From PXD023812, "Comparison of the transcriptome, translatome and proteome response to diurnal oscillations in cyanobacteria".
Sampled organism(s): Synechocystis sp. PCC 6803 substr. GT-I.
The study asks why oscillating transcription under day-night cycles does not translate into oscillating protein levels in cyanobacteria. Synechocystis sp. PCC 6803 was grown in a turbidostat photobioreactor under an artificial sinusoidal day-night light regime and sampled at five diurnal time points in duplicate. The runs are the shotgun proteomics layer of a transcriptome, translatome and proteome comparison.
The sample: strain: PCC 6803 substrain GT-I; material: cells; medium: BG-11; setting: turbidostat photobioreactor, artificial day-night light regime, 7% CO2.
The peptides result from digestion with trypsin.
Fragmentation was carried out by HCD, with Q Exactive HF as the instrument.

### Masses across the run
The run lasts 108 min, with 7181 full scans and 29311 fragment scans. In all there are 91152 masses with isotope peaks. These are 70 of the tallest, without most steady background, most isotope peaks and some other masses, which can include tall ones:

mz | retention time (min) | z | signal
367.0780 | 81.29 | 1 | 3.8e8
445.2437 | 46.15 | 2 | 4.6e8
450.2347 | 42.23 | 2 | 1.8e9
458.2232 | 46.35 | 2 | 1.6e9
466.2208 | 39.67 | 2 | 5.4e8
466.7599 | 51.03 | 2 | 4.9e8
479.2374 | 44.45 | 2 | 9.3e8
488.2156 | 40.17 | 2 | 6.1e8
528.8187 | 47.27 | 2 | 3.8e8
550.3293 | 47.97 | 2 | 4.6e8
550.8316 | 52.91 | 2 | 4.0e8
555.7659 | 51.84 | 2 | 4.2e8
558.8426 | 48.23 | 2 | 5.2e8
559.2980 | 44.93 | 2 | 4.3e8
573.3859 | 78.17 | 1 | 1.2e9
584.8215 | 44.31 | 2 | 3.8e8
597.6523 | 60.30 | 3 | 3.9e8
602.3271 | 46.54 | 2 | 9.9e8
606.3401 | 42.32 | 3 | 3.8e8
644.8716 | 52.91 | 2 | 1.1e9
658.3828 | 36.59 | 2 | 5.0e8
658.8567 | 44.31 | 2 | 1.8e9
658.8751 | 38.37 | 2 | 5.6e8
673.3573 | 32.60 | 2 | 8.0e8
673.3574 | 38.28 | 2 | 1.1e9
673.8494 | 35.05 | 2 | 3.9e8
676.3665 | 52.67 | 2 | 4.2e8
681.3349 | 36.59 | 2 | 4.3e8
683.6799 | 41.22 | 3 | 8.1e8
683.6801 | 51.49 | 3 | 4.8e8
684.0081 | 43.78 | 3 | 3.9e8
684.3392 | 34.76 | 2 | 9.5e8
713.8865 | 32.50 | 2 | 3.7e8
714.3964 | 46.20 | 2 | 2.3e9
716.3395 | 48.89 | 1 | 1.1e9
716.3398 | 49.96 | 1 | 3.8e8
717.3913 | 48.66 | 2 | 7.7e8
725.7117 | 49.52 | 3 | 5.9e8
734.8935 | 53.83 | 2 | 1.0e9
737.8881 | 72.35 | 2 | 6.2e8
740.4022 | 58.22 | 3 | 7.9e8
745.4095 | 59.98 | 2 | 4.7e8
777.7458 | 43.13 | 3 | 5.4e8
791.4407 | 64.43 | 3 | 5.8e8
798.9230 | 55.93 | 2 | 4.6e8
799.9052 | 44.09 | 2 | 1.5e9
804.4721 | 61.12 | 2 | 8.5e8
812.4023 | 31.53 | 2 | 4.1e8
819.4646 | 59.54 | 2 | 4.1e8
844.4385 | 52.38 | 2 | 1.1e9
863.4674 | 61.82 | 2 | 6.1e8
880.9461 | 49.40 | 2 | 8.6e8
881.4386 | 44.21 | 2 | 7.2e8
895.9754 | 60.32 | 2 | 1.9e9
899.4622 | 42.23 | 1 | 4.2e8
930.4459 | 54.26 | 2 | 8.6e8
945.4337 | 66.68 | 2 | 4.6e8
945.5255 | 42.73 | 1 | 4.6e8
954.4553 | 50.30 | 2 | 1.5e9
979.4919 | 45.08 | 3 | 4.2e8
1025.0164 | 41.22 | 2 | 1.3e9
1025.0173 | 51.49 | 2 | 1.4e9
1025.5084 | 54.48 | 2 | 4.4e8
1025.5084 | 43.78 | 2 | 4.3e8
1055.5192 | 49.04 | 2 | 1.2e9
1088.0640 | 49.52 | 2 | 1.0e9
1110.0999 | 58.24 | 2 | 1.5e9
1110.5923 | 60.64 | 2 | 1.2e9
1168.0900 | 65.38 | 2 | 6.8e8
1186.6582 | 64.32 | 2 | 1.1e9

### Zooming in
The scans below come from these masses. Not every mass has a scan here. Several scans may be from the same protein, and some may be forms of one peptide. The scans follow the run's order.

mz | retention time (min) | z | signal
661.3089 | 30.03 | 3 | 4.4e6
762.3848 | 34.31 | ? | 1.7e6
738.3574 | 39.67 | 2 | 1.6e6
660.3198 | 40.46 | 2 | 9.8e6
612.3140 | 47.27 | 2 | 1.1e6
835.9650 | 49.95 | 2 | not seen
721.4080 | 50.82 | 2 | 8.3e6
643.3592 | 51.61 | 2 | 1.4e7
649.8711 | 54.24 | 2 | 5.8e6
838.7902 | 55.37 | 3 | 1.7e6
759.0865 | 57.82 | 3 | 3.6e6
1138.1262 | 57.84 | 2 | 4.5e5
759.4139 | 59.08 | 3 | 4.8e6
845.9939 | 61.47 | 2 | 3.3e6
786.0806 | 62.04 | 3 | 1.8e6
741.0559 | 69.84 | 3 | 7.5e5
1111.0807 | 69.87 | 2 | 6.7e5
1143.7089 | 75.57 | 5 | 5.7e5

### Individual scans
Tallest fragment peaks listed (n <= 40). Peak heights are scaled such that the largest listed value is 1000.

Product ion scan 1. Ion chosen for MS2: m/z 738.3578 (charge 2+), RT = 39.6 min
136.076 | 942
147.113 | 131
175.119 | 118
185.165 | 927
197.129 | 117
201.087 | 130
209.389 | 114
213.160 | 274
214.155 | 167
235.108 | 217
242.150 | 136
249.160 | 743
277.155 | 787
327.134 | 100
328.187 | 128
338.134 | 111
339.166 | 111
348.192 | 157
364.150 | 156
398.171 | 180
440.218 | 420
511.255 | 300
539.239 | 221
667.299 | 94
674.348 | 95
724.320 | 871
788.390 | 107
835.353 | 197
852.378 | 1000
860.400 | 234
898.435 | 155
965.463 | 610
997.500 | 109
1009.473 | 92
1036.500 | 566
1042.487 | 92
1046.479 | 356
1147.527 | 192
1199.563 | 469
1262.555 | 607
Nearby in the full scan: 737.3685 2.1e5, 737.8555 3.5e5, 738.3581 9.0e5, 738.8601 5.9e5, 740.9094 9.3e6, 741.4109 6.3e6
Annotation: {"y7": 852.378, "Y immonium": 136.076, "y6": 724.320, "b2": 277.155, "a2": 249.160, "y8": 965.463, "y9": 1036.500, "y10": 1199.563, "b3": 440.218, "b4": 511.255, "y4": 539.239, "YA internal": 235.108, "y7-NH3": 835.353, "YYA internal": 398.171, "IQ-CO internal": 214.155, "YAI internal": 348.192, "IQ internal": 242.150, "y1": 175.119, "YY internal": 327.134, "y5": 667.299}
Candidates:
- LYYAIQGQGC[Carbamidomethyl]FR (almost certain, 99%)
From: inositol-phosphate phosphatase (cysQ, Q55507)

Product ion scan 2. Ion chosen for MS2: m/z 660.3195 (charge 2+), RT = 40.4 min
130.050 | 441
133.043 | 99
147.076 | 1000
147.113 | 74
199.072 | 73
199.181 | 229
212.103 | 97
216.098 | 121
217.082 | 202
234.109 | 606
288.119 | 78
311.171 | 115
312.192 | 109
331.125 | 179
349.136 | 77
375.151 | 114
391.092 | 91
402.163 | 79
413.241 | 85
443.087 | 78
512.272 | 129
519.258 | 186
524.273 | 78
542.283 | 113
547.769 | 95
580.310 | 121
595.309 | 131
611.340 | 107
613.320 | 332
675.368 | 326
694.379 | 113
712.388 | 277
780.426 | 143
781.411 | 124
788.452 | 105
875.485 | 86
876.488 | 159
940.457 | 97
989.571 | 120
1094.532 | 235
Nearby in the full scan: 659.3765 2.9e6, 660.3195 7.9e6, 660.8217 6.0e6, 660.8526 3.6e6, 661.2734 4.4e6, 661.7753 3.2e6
Annotation: no assignments
Candidates: not identified

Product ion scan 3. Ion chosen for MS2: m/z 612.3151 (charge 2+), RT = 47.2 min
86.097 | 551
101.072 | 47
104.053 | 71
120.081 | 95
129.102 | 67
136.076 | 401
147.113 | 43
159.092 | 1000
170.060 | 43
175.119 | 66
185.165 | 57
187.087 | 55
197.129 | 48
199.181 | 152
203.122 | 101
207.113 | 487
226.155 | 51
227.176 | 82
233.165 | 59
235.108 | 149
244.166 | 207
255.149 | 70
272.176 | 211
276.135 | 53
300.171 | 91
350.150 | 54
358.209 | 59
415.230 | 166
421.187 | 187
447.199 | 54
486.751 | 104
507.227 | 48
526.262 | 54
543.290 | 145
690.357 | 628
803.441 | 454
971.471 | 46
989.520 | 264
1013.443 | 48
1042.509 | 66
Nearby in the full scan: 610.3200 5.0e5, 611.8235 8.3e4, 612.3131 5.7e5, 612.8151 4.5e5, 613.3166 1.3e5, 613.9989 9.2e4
Annotation: {"W immonium": 159.092, "y6": 690.357, "L/I immonium": 86.097, "a2": 207.113, "y7": 803.441, "Y immonium": 136.076, "y8": 989.520, "WL-CO internal": 272.176, "y2": 244.166, "b3": 421.187, "y4": 415.230, "b2": 235.108, "y5": 543.290, "y8-NH3++": 486.751, "F immonium": 120.081, "WL internal": 300.171, "y1-H2O": 129.102, "y3": 358.209, "YW internal": 350.150, "FQGN internal": 447.199, "y5-NH3": 526.262, "FQ internal": 276.135, "y2-H2O": 226.155, "Q immonium": 101.072, "y1": 147.113}
Candidates:
- AYWLFQGNPK (almost certain, 99%)
From: Sll1897 protein (sll1897, P74098)

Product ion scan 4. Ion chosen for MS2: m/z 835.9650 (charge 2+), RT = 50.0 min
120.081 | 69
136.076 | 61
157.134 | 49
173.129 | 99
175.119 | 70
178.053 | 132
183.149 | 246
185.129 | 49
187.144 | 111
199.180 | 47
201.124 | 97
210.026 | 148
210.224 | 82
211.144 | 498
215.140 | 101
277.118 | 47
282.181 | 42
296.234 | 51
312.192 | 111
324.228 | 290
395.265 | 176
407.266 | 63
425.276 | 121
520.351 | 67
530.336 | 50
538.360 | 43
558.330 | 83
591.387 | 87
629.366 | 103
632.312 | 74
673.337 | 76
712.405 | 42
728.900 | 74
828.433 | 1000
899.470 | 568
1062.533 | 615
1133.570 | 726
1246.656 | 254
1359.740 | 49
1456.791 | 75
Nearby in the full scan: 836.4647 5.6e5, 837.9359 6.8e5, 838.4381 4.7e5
Annotation: {"y7": 828.433, "y10": 1133.570, "y9": 1062.533, "y8": 899.470, "LP internal": 211.144, "LPL internal": 324.228, "y11": 1246.656, "LP-CO internal": 183.149, "PLIA internal": 395.265, "b4": 425.276, "a2": 187.144, "b3": 312.192, "PLIAYA internal": 629.366, "b2": 215.140, "b6-H2O": 591.387, "PLIAY internal": 558.330, "y13": 1456.791, "y5": 632.312, "y13++": 728.900, "y1": 175.119, "b5-H2O": 520.351, "b4-H2O": 407.266, "Y immonium": 136.076, "IA internal": 185.129, "IA-CO internal": 157.134, "y12": 1359.740, "b5": 538.360}
Candidates:
- TLPLIAYAPVSQNQR (almost certain, 99%)
From: Photosystem I-associated linker protein CpcL (cpcL, P74625)

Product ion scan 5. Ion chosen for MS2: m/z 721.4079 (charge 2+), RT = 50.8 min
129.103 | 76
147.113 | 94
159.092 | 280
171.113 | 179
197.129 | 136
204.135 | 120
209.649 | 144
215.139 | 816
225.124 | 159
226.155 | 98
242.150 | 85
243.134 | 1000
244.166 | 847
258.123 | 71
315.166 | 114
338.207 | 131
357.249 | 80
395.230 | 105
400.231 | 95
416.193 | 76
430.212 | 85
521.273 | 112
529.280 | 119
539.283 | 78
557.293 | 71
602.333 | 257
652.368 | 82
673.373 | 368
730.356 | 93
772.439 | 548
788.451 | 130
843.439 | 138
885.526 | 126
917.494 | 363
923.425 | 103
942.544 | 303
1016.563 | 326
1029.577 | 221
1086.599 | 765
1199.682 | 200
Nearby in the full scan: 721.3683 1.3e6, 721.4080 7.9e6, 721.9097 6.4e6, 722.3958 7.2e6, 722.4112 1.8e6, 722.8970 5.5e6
Annotation: {"b2": 243.134, "y2": 244.166, "a2": 215.139, "y12": 1086.599, "y8": 772.439, "y7": 673.373, "y10": 942.544, "y6": 602.333, "y11": 1029.577, "y13": 1199.682, "b2-H2O": 225.124, "b3-H2O": 338.207, "y9": 885.526, "IGSG internal": 315.166, "b4-H2O": 395.230, "y2-H2O": 226.155, "y1": 147.113, "b7-H2O": 652.368, "y3": 357.249, "b6-H2O": 539.283, "y1-H2O": 129.103, "b6": 557.293}
Candidates:
- ELIGSGIVAGGMIPK (almost certain, 99%)
From: Acetylglutamate kinase (argB, P73326)
Likely also present: IGAWVESGDILVGK, 2+, precursor 722.40. Ions: b2 171.113, y2 204.135, b3 242.150, y8 788.451, y9 917.494, y10 1016.563

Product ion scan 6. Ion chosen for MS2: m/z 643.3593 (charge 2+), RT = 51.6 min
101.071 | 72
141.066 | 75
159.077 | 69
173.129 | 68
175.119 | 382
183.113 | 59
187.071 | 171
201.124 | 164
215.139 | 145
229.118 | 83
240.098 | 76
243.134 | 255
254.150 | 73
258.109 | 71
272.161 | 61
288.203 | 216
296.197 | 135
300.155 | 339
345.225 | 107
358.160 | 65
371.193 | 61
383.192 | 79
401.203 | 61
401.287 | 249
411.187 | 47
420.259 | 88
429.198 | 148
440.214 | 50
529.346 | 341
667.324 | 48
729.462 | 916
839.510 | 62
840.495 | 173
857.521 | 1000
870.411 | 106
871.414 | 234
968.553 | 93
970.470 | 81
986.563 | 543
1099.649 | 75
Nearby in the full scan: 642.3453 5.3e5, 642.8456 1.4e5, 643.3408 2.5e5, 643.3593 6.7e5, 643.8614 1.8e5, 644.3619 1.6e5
Annotation: {"y7": 857.521, "y6": 729.462, "y8": 986.563, "y1": 175.119, "y4": 529.346, "b3": 300.155, "LE internal": 243.134, "y3": 401.287, "y2": 288.203, "y7-NH3": 840.495, "b2": 187.071, "SL internal": 201.124, "b4": 429.198, "LE-CO internal": 215.139, "y8-H2O": 968.553, "y7-H2O++": 420.259, "DL internal": 229.118, "EQ-H2O internal": 240.098, "y9": 1099.649, "Q immonium": 101.071, "EQ internal": 258.109, "a2": 159.077, "SL-CO internal": 173.129, "DLE internal": 358.160, "y7-H2O": 839.510, "a3": 272.161, "a4": 401.203, "LEQ internal": 371.193, "SL-H2O internal": 183.113, "b4-H2O": 411.187}
Candidates:
- ADLEQSLQLLR (almost certain, 99%)
From: Sll1663 protein (sll1663, P72807)

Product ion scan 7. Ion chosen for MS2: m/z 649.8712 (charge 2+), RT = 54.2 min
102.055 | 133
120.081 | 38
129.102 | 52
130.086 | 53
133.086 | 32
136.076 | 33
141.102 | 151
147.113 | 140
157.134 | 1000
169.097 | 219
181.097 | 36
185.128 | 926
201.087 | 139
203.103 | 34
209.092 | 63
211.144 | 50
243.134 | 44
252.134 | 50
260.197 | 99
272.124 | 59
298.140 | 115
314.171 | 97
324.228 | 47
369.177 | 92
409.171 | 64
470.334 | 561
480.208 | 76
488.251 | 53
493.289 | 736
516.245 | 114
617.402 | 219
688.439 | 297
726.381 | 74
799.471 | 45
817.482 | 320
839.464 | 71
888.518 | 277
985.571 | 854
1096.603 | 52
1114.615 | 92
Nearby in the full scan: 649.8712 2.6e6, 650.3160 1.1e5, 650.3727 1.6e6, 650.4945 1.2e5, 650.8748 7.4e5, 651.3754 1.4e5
Annotation: {"a2": 157.134, "b2": 185.128, "y9": 985.571, "y9++": 493.289, "y4": 470.334, "y7": 817.482, "y6": 688.439, "y8": 888.518, "PA internal": 169.097, "y5": 617.402, "PA-CO internal": 141.102, "y1": 147.113, "AE internal": 201.087, "E immonium": 102.055, "EPA internal": 298.140, "PAEAF internal": 516.245, "y2": 260.197, "b3": 314.171, "y10": 1114.615, "PAEA internal": 369.177, "AEA internal": 272.124, "y1-NH3": 130.086, "y1-H2O": 129.102, "y10-H2O": 1096.603, "PL internal": 211.144, "PLL internal": 324.228, "y7-H2O": 799.471, "LE internal": 243.134, "F immonium": 120.081}
Candidates:
- ALEPAEAFPLLK (almost certain, 99%)
From: Sll1663 protein (sll1663, P72807)

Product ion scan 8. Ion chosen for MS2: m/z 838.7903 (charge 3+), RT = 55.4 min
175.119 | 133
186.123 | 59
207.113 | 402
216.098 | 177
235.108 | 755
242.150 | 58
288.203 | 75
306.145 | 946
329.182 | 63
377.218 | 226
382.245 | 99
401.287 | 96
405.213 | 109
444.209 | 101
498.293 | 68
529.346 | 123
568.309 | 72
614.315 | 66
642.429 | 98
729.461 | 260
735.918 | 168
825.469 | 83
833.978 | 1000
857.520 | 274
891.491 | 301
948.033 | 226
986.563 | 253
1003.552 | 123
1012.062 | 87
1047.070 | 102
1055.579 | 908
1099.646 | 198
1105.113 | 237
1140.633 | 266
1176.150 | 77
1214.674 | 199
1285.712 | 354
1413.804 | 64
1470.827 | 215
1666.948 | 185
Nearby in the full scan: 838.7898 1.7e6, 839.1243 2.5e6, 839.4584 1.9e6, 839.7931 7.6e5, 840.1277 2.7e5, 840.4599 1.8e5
Compared with scan 6, the neutral mass is about 1228.65 Da heavier. Shared peaks include that scan's y1, y2, y3, y4, y6, y7, y8 and y9.
Annotation: {"y15++": 833.978, "b3": 306.145, "y19++": 1055.579, "b2": 235.108, "a2": 207.113, "y11": 1285.712, "y16++": 891.491, "y7": 857.520, "y21++": 1140.633, "y6": 729.461, "y8": 986.563, "y20++": 1105.113, "a4": 377.218, "y17++": 948.033, "y13": 1470.827, "y10": 1214.674, "y9": 1099.646, "y15": 1666.948, "SQ internal": 216.098, "y13++": 735.918, "y1": 175.119, "y18-NH3++": 1003.552, "y4": 529.346, "b4": 405.213, "y19-NH3++": 1047.070, "SQLD internal": 444.209, "PVGK internal": 382.245, "y5": 642.429, "y3": 401.287, "y18++": 1012.062, "y15-NH3++": 825.469, "y22++": 1176.150, "y2": 288.203, "PVGKAD internal": 568.309, "y12": 1413.804, "SQL internal": 329.182, "GK internal": 186.123, "QL internal": 242.150}
Candidates:
- YAAVSQLDPVGKADLEQSLQLLR (almost certain, 99%)
From: Sll1663 protein (sll1663, P72807)

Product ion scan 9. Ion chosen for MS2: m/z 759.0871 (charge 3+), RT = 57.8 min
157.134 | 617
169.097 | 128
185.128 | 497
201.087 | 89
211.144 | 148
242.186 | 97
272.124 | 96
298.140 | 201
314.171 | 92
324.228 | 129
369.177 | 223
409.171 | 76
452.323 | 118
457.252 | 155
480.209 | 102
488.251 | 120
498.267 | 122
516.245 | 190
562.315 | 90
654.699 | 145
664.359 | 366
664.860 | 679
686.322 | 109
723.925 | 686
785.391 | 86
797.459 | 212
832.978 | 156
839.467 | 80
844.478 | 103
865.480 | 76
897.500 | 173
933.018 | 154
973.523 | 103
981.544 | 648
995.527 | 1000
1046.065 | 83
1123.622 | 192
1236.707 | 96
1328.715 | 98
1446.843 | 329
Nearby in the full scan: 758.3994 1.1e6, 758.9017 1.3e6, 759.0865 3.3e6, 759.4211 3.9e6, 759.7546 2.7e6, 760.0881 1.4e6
Against scan 7, this peptide measures about 976.51 Da heavier. The peaks in common include scan 7's b2 and b3. Moved by the same mass, divided by the ion's charge: that scan's y1 to 1123.622 (y10 here), y2 to 1236.707 (y11 here), y4 to 1446.843 (y13 here), y9++ to 981.544 (y18++ here).
Annotation: {"y9": 995.527, "y13++": 723.925, "y18++": 981.544, "a2": 157.134, "b2": 185.128, "y13": 1446.843, "PAEA internal": 369.177, "y14++": 797.459, "EPA internal": 298.140, "y10": 1123.622, "PAEAF internal": 516.245, "y16++": 897.500, "y15++": 832.978, "y4": 457.252, "y17++": 933.018, "PL internal": 211.144, "y18+++": 654.699, "PLL internal": 324.228, "PA internal": 169.097, "y9++": 498.267, "PLLK internal": 452.323, "y6": 686.322, "LK internal": 242.186, "AEA internal": 272.124, "y11": 1236.707, "b3": 314.171, "y10++": 562.315, "AE internal": 201.087, "y7": 785.391, "y19++": 1046.065}
Candidates:
- ALEPAEAFPLLKPLVNDANPR (almost certain, 99%)
From: Sll1663 protein (sll1663, P72807)

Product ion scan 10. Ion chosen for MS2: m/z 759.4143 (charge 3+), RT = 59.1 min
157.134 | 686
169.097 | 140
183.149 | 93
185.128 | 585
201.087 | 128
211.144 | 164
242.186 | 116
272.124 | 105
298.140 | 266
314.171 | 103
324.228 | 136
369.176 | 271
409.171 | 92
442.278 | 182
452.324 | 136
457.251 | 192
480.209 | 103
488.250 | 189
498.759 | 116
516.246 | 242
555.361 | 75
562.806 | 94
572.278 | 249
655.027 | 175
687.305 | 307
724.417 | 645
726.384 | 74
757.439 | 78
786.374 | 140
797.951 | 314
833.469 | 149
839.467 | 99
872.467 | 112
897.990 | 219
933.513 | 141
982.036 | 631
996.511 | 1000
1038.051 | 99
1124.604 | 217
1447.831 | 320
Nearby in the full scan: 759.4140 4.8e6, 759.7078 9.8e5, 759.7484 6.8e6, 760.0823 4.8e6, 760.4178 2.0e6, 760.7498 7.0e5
Relative to scan 9, the neutral mass is about 0.98 Da heavier. The peaks in common include that scan's b2, b3 and y4. Shifted by that mass, divided by the ion's charge: that scan's y6 to 687.305, y7 to 786.374, y9 to 996.511, y9++ to 498.759, y10 to 1124.604.
Annotation: {"y9": 996.511, "a2": 157.134, "y13++": 724.417, "y18++": 982.036, "b2": 185.128, "y13": 1447.831, "y14++": 797.951, "y6": 687.305, "PAEA internal": 369.176, "EPA internal": 298.140, "y5": 572.278, "PAEAF internal": 516.246, "y16++": 897.990, "y10": 1124.604, "y4": 457.251, "y18+++": 655.027, "PL internal": 211.144, "y15++": 833.469, "y17++": 933.513, "PA internal": 169.097, "y7": 786.374, "PLL internal": 324.228, "PLLK internal": 452.324, "AE internal": 201.087, "y9++": 498.759, "LK internal": 242.186, "AEA internal": 272.124, "b3": 314.171, "y19-NH3++": 1038.051, "y10++": 562.806, "PL-CO internal": 183.149}
Candidates:
- ALEPAEAFPLLKPLVN[Deamidated]DANPR (almost certain, 99%)
From: Sll1663 protein (sll1663, P72807)

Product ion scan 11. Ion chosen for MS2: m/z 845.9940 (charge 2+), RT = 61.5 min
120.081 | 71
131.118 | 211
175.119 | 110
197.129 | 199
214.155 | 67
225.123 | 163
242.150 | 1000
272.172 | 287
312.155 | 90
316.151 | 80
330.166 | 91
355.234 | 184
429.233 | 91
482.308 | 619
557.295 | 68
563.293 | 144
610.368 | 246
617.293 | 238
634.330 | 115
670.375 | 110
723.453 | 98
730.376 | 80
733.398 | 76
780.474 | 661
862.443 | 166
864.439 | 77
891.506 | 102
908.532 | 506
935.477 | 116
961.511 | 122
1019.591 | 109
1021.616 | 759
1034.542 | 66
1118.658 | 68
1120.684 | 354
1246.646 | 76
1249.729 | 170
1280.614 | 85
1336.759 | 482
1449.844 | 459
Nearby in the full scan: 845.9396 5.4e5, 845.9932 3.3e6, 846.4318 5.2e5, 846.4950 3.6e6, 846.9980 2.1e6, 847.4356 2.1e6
Annotation: {"b2": 242.150, "y9": 1021.616, "y7": 780.474, "y4": 482.308, "y8": 908.532, "y12": 1336.759, "y13": 1449.844, "y10": 1120.684, "y2": 272.172, "y5": 610.368, "b3": 355.234, "y11": 1249.729, "b2-NH3": 225.123, "b6": 670.375, "y1": 175.119, "y8-NH3": 891.506, "y6": 723.453, "LSE internal": 330.166, "LSEV internal": 429.233, "LSE-H2O internal": 312.155, "SEV internal": 316.151, "a2": 214.155}
Candidates:
- LQLSEVLQGLQPLPR (almost certain, 99%)
From: Slr0211 protein (slr0211, Q55784)

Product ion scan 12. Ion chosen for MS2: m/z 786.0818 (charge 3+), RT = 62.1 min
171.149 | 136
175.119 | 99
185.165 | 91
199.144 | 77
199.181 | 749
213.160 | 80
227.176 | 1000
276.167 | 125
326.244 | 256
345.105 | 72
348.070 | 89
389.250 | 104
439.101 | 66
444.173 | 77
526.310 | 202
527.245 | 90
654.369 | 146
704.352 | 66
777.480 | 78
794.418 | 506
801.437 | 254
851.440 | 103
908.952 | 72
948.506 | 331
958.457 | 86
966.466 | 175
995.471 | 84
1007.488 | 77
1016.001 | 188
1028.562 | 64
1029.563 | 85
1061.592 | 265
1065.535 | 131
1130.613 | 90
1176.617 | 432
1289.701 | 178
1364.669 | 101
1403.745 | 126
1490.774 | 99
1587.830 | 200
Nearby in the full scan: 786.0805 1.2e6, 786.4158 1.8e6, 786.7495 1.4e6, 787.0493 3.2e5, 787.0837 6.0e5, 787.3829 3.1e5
Annotation: {"b2": 227.176, "a2": 199.181, "y13++": 794.418, "y9": 1176.617, "y7": 948.506, "y8": 1061.592, "b3": 326.244, "y6": 801.437, "y4": 526.310, "y13": 1587.830, "y17++": 1016.001, "y10": 1289.701, "y16++": 966.466, "y5": 654.369, "VV-CO internal": 171.149, "y18++": 1065.535, "y11": 1403.745, "y2": 276.167, "y3": 389.250, "y14++": 851.440, "y12": 1490.774, "y1": 175.119, "LV-CO internal": 185.165, "PSNLD internal": 527.245, "LV internal": 213.160, "y17-NH3++": 1007.488, "VDDN internal": 444.173, "VV internal": 199.144, "DDN internal": 345.105, "y15++": 908.952}
Candidates:
- ILVVDDNPSNLDLFFQHLTR (almost certain, 99%)
From: histidine kinase (slr1983, P74139)

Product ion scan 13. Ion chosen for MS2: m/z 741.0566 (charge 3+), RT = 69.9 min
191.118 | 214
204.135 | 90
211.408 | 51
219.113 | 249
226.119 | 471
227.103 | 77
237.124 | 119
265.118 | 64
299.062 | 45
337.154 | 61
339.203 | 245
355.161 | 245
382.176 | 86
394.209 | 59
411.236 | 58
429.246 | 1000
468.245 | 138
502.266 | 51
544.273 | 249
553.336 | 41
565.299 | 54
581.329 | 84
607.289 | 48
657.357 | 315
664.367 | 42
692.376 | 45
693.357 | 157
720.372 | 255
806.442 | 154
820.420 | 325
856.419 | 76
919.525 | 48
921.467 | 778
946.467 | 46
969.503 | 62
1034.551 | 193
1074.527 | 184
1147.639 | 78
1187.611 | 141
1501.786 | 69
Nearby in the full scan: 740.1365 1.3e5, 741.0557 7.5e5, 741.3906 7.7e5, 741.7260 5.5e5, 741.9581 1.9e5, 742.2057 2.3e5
Annotation: {"y4": 429.246, "y8": 921.467, "PQ internal": 226.119, "y7": 820.420, "y6": 657.357, "b6": 720.372, "b2": 219.113, "y5": 544.273, "PEQ internal": 355.161, "PQL internal": 339.203, "a2": 191.118, "y9": 1034.551, "b9": 1074.527, "PQLPEQ internal": 693.357, "b10": 1187.611, "QLPE internal": 468.245, "TY-CO internal": 237.124, "y2": 204.135, "b3": 382.176, "PEQLI internal": 581.329, "y10": 1147.639, "PE internal": 227.103, "y13": 1501.786, "TY internal": 265.118, "y4-H2O": 411.236, "PQLPE internal": 565.299, "YPQL internal": 502.266, "b5": 607.289, "b8": 946.467, "a6": 692.376}
Candidates:
- AFYPQLPEQLITYLDPQGK (almost certain, 99%)
From: Purine nucleoside phosphorylase slr1573 (slr1573, P74606)

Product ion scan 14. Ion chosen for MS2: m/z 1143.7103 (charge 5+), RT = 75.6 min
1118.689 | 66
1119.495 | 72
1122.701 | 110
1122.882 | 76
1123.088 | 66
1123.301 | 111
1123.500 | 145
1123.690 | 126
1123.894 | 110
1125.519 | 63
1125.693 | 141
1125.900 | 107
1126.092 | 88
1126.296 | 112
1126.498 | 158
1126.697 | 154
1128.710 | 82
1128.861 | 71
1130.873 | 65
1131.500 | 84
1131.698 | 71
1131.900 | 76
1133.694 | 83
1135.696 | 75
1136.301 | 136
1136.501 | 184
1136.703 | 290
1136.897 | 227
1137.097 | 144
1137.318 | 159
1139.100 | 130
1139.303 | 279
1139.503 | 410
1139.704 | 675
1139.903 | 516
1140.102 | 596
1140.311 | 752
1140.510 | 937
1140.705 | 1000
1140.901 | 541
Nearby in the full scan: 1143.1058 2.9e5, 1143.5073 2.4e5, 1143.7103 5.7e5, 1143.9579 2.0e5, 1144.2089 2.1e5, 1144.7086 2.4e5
Annotation: no assignments
Candidates: unknown

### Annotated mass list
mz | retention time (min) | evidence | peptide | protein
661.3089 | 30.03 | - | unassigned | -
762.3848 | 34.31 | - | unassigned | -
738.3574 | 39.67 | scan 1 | LYYAIQGQGC[Carbamidomethyl]FR | cysQ
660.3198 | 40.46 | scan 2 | unassigned | -
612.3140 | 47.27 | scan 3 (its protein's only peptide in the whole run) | AYWLFQGNPK | Sll1897 protein (P74098) (rests on one peptide)
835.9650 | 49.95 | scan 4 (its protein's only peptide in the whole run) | TLPLIAYAPVSQNQR | cpcL (rests on one peptide)
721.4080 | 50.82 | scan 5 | ELIGSGIVAGGMIPK | argB
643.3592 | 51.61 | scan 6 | ADLEQSLQLLR | Sll1663 protein (P72807)
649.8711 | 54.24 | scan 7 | ALEPAEAFPLLK | Sll1663 protein (P72807)
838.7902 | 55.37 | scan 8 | YAAVSQLDPVGKADLEQSLQLLR | Sll1663 protein (P72807)
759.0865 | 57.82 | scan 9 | ALEPAEAFPLLKPLVNDANPR | Sll1663 protein (P72807)
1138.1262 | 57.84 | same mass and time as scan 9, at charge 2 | ALEPAEAFPLLKPLVNDANPR | Sll1663 protein (P72807)
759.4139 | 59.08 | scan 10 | ALEPAEAFPLLKPLVN[Deamidated]DANPR | Sll1663 protein (P72807)
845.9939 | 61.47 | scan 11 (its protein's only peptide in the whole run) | LQLSEVLQGLQPLPR | Slr0211 protein (Q55784) (rests on one peptide)
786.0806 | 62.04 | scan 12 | ILVVDDNPSNLDLFFQHLTR | histidine kinase (P74139)
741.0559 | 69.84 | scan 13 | AFYPQLPEQLITYLDPQGK | slr1573
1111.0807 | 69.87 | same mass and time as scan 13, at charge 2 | AFYPQLPEQLITYLDPQGK | slr1573
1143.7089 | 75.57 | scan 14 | unassigned | -

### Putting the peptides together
- Scans 6, 7, 8, 9 and 10: 4 peptides of Sll1663 protein (sll1663, P72807). These scans cover residues 29-49 and 52-74 of its 220 residues.